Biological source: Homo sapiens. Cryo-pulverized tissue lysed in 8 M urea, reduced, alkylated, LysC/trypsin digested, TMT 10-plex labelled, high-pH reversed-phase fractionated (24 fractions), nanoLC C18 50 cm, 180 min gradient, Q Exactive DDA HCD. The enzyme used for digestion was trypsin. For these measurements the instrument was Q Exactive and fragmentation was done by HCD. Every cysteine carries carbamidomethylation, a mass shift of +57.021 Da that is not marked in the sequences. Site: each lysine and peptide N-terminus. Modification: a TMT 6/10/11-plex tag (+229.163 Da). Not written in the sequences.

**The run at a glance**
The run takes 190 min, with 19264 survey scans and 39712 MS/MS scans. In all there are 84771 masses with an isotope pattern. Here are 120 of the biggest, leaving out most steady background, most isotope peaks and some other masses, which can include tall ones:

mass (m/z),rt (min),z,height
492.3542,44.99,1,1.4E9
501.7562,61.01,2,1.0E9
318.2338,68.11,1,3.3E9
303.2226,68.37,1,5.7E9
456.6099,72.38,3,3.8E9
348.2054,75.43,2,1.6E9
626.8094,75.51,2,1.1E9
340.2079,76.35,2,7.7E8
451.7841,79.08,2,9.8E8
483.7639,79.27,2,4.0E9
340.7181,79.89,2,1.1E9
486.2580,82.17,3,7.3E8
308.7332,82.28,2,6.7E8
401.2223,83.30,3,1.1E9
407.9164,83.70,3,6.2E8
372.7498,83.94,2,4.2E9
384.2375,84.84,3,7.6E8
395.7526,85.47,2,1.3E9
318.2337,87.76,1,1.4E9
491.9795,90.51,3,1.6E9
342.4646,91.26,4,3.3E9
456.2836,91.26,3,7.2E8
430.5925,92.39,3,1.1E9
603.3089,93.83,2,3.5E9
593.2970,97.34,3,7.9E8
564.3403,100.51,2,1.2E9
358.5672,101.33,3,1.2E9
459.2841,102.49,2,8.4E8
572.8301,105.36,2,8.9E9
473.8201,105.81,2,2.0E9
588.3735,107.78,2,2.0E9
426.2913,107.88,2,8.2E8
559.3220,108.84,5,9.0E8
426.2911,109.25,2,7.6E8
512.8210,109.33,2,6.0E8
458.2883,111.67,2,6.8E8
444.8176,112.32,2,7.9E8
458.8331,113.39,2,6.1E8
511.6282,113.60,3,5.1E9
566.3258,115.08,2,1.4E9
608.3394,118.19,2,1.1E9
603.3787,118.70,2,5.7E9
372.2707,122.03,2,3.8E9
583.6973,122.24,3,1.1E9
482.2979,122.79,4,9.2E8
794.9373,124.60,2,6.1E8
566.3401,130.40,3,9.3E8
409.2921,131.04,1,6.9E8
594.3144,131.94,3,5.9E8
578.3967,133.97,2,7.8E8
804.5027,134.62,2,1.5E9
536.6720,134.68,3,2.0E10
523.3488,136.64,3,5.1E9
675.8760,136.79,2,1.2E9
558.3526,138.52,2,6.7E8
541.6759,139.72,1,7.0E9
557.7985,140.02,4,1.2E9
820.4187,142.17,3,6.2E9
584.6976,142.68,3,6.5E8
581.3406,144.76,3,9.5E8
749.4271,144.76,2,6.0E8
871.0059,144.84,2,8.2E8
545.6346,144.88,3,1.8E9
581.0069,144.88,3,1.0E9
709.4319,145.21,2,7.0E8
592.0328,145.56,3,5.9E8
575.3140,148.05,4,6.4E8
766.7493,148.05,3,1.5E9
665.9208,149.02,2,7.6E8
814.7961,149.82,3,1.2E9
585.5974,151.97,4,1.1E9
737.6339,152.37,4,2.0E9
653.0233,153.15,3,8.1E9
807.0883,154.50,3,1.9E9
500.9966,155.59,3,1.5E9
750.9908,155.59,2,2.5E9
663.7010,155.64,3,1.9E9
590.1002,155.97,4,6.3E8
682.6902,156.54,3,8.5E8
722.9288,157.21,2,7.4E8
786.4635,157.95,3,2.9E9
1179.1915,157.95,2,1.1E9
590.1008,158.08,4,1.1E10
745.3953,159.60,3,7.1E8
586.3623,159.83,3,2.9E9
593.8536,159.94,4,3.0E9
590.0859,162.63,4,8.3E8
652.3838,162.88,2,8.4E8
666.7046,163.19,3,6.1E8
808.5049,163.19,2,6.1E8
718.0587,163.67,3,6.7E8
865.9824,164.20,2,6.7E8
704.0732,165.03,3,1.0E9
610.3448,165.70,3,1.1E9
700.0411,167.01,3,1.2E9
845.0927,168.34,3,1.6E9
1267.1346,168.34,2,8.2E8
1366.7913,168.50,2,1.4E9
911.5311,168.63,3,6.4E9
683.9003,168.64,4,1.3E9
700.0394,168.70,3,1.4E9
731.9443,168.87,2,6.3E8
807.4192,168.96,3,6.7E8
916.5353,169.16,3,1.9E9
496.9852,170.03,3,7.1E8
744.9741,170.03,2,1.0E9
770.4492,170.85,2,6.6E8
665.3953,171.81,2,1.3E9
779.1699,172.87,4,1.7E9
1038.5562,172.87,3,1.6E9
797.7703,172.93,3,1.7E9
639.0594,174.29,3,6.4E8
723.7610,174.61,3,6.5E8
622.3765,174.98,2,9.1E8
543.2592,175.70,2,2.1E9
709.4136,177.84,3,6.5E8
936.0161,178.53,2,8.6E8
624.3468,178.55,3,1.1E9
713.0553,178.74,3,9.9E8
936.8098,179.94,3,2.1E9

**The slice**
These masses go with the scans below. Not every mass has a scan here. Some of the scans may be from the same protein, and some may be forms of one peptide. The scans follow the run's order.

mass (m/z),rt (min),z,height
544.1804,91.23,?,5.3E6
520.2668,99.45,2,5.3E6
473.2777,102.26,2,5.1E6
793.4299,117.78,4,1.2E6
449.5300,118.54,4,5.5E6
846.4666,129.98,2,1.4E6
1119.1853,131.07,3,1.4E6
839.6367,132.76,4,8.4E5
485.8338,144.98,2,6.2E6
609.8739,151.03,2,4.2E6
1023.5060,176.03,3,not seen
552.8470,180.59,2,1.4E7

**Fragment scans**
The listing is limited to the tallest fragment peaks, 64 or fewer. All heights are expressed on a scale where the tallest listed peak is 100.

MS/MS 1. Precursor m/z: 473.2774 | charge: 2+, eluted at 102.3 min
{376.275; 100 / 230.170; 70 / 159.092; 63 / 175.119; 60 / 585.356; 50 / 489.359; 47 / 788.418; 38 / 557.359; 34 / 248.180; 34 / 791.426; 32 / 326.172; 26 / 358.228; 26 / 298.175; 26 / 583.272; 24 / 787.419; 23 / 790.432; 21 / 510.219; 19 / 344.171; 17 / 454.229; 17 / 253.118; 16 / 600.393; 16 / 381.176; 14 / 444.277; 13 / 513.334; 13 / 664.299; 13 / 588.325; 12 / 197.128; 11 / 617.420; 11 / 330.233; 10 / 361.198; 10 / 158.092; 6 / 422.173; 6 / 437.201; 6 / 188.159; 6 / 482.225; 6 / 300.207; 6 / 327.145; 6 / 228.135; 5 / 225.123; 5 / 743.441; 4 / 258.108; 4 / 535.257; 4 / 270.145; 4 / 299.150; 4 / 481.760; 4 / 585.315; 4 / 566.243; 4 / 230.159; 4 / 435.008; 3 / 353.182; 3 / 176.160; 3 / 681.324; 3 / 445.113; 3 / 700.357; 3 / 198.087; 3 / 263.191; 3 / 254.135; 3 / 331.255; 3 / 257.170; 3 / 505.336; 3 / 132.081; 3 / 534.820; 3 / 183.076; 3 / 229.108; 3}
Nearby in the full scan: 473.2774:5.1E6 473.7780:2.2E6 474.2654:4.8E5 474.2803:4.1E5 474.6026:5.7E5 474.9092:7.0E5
Putative peptide: unidentified

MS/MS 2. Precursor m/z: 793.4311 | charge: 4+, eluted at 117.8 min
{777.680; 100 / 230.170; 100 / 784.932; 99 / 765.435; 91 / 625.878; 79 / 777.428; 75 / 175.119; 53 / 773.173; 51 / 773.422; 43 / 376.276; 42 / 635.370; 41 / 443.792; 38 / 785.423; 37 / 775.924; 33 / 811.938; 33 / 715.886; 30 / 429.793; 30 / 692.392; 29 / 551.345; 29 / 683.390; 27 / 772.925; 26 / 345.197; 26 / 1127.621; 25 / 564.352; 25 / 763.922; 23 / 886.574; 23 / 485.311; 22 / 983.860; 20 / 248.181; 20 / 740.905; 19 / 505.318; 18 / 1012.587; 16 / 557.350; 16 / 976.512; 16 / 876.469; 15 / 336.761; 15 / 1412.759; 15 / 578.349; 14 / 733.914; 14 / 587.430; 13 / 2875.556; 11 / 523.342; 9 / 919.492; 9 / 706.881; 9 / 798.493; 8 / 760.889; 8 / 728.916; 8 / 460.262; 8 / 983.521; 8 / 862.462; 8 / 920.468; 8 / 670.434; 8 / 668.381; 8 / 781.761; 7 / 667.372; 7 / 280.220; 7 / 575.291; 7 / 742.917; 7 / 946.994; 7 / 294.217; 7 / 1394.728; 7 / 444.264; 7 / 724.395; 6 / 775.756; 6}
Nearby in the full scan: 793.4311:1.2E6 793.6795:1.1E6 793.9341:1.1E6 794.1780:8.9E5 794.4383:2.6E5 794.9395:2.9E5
Putative peptide: KLGEM(+15.99)WNNTAADDKQPYEK
Posterior probability: 99%
Source protein: High mobility group protein B1 (HMGB1, P09429)
Peak labels:
230.17: intact tag
294.22: b1^2+
376.28: y1
443.79: b4^2+
505.32: y2
587.43: b1
625.88: y6^2+
667.37: b7^2+
668.38: y3
683.39: y7^2+
715.89: b8-17^2+
724.40: b8^2+
740.91: y8^2+
765.44: y4
777.43: p-64^4+
777.68: p-64^4+ isotope
811.94: y10^2+
862.46: y11^2+
876.47: y5-17
886.57: b4
919.49: y12^2+
976.51: y13^2+

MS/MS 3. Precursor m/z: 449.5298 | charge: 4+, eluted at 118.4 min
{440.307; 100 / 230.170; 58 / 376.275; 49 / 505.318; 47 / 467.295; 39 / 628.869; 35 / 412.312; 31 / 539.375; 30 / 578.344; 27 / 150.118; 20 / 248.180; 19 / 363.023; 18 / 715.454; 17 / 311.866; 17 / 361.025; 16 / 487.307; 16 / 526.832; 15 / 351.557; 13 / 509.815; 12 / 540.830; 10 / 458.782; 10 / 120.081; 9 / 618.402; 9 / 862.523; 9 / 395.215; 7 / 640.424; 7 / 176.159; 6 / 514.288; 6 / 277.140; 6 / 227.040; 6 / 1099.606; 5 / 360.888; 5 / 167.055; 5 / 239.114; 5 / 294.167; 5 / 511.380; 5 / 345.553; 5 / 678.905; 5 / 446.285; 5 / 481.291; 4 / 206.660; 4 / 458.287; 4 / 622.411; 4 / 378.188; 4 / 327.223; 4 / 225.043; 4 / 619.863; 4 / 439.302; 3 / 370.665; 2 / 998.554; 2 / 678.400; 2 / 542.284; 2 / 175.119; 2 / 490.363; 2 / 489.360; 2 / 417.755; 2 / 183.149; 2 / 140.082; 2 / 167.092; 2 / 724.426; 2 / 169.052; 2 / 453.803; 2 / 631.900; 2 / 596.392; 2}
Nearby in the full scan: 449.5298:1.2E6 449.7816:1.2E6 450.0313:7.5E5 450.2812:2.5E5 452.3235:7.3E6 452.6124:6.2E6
Putative peptide: PLVTHRFPLEK
Posterior probability: 99%
Source protein: Sorbitol dehydrogenase (SORD, Q00796)
Peak labels:
120.08: imm. F
230.17: intact tag
239.11: internal TH
294.17: internal HR
311.87: b6^3+
327.22: b1
360.89: b7^3+
376.28: y1
395.22: internal THR
412.31: a2
440.31: b2
458.29: b6-18^2+
458.78: b6-17^2+
467.30: b6^2+
487.31: y2-18
505.32: y2
509.82: y6^2+
511.38: a3
539.38: b3
540.83: b7^2+
542.28: internal THRF
578.34: y7^2+
618.40: y3
619.86: y8-18^2+
622.41: b4-18
628.87: y8^2+
640.42: b4
678.40: y9^2+
715.45: y4
862.52: y5

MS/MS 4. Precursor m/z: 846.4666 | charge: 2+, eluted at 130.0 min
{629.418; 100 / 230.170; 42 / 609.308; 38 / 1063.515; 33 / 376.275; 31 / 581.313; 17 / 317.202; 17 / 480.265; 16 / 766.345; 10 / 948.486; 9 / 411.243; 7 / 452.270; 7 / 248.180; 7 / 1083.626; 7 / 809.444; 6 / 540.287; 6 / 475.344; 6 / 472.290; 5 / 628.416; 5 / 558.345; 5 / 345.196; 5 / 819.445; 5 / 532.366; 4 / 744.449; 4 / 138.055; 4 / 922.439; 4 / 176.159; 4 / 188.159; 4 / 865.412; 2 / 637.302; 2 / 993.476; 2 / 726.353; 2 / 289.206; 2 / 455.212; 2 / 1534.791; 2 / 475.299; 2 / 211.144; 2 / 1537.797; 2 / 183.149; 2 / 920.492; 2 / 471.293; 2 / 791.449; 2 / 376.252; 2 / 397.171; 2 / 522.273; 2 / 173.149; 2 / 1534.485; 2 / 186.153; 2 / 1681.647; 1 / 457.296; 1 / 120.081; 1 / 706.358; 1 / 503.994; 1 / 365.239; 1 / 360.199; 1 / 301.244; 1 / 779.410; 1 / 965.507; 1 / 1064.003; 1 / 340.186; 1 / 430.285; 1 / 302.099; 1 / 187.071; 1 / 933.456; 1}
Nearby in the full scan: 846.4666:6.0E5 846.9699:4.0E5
Putative peptide: SYEPLEDPGVK
Posterior probability: 99%
Source protein: Transaldolase (TALDO1, P37837)
Peak labels:
183.15: internal PL-28
211.14: internal PL
230.17: intact tag
289.21: a1
317.20: b1
340.19: internal EPL
376.28: y1
452.27: a2
455.21: internal PLED
475.34: y2
480.27: b2
532.37: y3
581.31: a3
609.31: b3
629.42: y4
706.36: b4
744.45: y5
791.45: a5
819.45: b5
920.49: a6
948.49: b6
1063.52: b7
1083.63: y8

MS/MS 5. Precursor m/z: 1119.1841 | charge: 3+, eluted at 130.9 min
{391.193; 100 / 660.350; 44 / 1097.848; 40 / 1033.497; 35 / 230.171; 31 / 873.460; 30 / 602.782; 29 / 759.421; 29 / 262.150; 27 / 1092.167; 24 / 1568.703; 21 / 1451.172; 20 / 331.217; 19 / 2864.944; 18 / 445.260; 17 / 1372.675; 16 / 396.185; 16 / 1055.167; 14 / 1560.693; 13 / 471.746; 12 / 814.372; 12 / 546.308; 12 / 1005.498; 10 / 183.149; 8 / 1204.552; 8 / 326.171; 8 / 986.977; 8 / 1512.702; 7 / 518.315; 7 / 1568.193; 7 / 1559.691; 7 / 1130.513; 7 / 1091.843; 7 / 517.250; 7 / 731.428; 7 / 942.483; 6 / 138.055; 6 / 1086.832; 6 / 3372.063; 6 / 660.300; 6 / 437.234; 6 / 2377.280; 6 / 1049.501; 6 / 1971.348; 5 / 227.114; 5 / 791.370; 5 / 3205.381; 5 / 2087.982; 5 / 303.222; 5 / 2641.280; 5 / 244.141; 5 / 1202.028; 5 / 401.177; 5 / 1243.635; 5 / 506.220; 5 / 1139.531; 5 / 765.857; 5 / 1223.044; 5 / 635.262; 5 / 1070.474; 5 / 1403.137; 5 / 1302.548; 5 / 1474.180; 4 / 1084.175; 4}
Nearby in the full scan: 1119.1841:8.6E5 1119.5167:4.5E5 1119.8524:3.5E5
Putative peptide: TNTNVNCPIECFM(+15.99)PLDVQADREDSRE
Posterior probability: 90%
Source protein: Fibronectin (FN1, P02751)
Peak labels:
230.17: intact tag
244.14: internal SR
303.22: a1
326.17: internal PLD
331.22: b1
391.19: y3
396.19: y6^2+
401.18: internal DRE
445.26: b2
506.22: y4
518.32: a3
546.31: b3
602.78: y10^2+
635.26: y5
660.30: y11^2+
660.35: b4
731.43: a5
759.42: b5
791.37: y6
873.46: b6
1005.50: a7
1033.50: b7
1097.85: p-64^3+
1204.55: y10
1243.64: b9
1302.55: y11-17
1372.68: b10
1474.18: b23-18^2+
1512.70: y13-17
2087.98: b16-64

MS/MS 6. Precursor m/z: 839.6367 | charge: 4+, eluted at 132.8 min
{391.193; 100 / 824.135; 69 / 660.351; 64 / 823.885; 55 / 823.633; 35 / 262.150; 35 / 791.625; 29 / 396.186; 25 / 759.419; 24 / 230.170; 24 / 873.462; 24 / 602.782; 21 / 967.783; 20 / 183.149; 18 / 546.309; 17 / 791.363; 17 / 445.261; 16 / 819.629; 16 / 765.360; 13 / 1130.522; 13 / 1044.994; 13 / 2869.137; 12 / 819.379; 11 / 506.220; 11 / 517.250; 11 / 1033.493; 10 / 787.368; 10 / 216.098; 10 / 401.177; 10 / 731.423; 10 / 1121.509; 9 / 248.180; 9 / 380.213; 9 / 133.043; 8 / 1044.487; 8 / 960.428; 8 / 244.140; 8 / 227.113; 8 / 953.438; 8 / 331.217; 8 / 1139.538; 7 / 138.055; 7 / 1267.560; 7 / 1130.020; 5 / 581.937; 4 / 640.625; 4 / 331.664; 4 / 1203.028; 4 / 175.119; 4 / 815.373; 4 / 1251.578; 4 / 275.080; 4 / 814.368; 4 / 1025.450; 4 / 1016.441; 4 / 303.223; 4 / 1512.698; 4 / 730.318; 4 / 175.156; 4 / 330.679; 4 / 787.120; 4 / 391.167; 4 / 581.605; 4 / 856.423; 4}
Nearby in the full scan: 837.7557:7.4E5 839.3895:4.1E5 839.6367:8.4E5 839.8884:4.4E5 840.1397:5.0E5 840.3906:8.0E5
Same neutral mass as scan 5, in a different charge state, but 2 min later. The peaks in common include that scan's b5, b6, b7, y3, y4, y6, y6^2+ and y10^2+.
Putative peptide: TNTNVNCPIECFM(+15.99)PLDVQADREDSRE
Posterior probability: 90%
Source protein: Fibronectin (FN1, P02751)
Peak labels:
133.04: imm. C(cam)
230.17: intact tag
303.22: a1
331.22: b1
391.19: y3
396.19: y6^2+
401.18: internal DRE
445.26: b2
506.22: y4
546.31: b3
602.78: y10^2+
660.35: b4
731.42: a5
759.42: b5
765.36: y13^2+
791.36: y6
823.63: p-64^4+
823.89: p-64^4+ isotope
824.14: p-64^4+ 2nd isotope
873.46: b6
1033.49: b7
1512.70: y13-17

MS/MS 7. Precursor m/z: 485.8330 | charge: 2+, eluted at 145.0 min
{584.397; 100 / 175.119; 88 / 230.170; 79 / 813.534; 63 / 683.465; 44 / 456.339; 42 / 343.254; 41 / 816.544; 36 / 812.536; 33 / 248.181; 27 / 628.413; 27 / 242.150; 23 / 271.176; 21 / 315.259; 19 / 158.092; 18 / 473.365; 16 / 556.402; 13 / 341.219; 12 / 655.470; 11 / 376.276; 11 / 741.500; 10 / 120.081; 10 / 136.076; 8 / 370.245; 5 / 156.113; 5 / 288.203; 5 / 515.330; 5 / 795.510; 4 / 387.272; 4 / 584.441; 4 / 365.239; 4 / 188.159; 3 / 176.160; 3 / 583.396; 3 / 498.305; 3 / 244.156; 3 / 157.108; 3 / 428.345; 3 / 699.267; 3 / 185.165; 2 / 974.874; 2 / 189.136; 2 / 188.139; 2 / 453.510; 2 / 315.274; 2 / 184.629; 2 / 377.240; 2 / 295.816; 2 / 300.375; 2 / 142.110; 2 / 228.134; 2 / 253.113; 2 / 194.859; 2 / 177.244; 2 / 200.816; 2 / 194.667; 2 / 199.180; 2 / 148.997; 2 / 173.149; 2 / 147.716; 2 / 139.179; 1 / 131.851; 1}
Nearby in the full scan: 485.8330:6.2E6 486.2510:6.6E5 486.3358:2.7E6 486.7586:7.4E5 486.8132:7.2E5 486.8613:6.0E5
Putative peptide: LLAGVLR
Posterior probability: 35%
Close rivals: LIAGVIR (prob. 35%)
The I/L forms fit the peaks equally well.
Source protein: Mitochondrial transcription rescue factor 1 (MTRES1, Q9P0P8) (or a close relative), if the peptide is right
Peak labels (best match):
157.11: y1-18
158.09: y1-17
175.12: y1
228.13: internal AGV
230.17: intact tag
242.15: internal LAG
271.18: y2-17
288.20: y2
315.26: a1
341.22: internal LAGV
343.25: b1
370.25: y3-17
387.27: y3
428.35: a2
456.34: b2
498.31: y5-17
515.33: y5
556.40: a4
584.40: b4
628.41: y6
655.47: a5
683.47: b5

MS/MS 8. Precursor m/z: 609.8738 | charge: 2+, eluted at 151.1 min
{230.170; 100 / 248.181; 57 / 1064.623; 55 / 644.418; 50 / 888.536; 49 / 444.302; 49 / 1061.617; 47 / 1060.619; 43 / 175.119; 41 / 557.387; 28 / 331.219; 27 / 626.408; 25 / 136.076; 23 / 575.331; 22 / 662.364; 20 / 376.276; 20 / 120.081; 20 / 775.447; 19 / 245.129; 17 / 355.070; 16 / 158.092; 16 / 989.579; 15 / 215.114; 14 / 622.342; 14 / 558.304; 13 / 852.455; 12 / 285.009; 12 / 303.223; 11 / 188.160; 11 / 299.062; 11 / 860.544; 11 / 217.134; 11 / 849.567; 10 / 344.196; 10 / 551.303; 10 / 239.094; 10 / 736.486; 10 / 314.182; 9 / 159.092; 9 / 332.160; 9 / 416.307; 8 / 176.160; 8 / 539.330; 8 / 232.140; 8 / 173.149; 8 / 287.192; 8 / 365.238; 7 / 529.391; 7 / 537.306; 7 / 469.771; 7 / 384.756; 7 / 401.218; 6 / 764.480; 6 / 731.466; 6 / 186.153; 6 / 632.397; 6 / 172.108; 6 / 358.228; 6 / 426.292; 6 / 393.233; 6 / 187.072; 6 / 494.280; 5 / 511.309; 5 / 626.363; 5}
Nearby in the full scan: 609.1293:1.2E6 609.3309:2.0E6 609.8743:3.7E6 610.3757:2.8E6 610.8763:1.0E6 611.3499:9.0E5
Putative peptide: TLISPFVGR
Posterior probability: 99%
Source protein: Transaldolase (TALDO1, P37837)
Peak labels:
120.08: imm. F
158.09: y1-17
175.12: y1
215.11: y2-17
230.17: intact tag
232.14: y2
303.22: a1
314.18: y3-17
331.22: b1
332.16: internal SPF
344.20: internal PFV
401.22: internal PFVG
416.31: a2
426.29: b2-18
444.30: b2
529.39: a3
557.39: b3
558.30: y5-17
575.33: y5
626.41: b4-18
644.42: b4
662.36: y6
775.45: y7
860.54: a6
888.54: b6

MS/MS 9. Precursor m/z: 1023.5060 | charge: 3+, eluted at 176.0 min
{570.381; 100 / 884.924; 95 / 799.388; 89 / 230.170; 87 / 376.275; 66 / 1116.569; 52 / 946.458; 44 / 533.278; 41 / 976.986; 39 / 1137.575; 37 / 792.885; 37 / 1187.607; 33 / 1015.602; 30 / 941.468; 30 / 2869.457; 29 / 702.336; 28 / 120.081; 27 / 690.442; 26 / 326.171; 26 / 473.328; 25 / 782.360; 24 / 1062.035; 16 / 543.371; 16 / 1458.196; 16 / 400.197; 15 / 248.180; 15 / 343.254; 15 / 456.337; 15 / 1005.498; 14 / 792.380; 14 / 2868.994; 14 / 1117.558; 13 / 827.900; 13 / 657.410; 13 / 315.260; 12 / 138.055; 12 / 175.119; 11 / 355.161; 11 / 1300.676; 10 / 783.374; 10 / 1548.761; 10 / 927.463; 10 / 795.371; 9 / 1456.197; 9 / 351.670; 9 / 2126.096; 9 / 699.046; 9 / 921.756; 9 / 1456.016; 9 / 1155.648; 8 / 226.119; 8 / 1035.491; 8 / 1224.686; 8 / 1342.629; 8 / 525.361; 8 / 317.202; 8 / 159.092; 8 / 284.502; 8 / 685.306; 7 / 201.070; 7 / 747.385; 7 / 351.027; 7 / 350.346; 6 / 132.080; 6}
Putative peptide: STDFDRTLMSAEANLAGLFPPNGMQR
Posterior probability: 99%
Source protein: Lysosomal acid phosphatase (ACP2, P11117)
Peak labels:
120.08: imm. F
175.12: y1
230.17: intact tag
317.20: b1
351.67: y6^2+
400.20: y7^2+
533.28: b3
685.31: y6-17
702.34: y6
782.36: y7-17
783.37: b12-18^2+
792.38: b12^2+
795.37: b5
799.39: y7
827.90: b13^2+
884.92: b14^2+
941.47: b15^2+
946.46: y8
976.99: b16^2+
1005.50: b17^2+
1035.49: b7-17
1062.04: b18^2+
1116.57: y10
1137.58: y21^2+
1187.61: y11
1300.68: y12

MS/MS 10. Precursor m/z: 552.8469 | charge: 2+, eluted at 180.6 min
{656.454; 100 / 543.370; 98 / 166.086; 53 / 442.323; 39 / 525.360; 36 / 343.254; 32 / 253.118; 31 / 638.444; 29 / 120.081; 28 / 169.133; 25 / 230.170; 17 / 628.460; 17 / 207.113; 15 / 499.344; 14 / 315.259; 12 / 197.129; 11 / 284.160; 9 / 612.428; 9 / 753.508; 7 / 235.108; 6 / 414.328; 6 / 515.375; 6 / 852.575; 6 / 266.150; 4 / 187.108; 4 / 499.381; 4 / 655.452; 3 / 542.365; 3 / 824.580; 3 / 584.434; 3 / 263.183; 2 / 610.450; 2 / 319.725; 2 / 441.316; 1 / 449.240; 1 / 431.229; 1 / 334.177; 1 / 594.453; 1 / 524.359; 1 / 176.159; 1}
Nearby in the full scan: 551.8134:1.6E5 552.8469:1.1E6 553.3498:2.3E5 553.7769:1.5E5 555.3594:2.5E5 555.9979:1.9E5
Putative peptide: LVTLPVSF
Posterior probability: 99%
Source protein: Leucine-rich repeat-containing protein 59 (LRRC59, Q96AG4)
Peak labels:
120.08: imm. F
166.09: y1
169.13: internal PV-28
187.11: internal VS
197.13: internal PV
230.17: intact tag
235.11: y2-18
253.12: y2
266.15: internal PVS-18
284.16: internal PVS
315.26: a1
334.18: y3-18
343.25: b1
414.33: a2
431.23: y4-18
442.32: b2
449.24: y4
515.38: a3
525.36: b3-18
543.37: b3
628.46: a4
638.44: b4-18
656.45: b4
753.51: b5
824.58: a6
852.58: b6

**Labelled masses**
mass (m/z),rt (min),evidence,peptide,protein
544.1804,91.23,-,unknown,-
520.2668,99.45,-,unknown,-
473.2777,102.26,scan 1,unknown,-
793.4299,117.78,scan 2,KLGEM(+15.99)WNNTAADDKQPYEK,HMGB1
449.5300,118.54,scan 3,PLVTHRFPLEK,SORD
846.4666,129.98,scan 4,SYEPLEDPGVK,TALDO1
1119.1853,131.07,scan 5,TNTNVNCPIECFM(+15.99)PLDVQADREDSRE,FN1
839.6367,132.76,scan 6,TNTNVNCPIECFM(+15.99)PLDVQADREDSRE,FN1
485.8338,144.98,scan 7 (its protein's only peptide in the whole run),LLAGVLR (only a guess),"MTRES1 (or a close relative), if the peptide is right (rests on one peptide)"
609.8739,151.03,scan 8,TLISPFVGR,TALDO1
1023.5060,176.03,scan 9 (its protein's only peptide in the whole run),STDFDRTLMSAEANLAGLFPPNGMQR,ACP2 (rests on one peptide)
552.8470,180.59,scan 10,LVTLPVSF,LRRC59

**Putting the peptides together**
- Scans 4 and 8: 2 peptides of Transaldolase (TALDO1, P37837). These scans cover residues 184-192 and 205-215 of its 337 residues.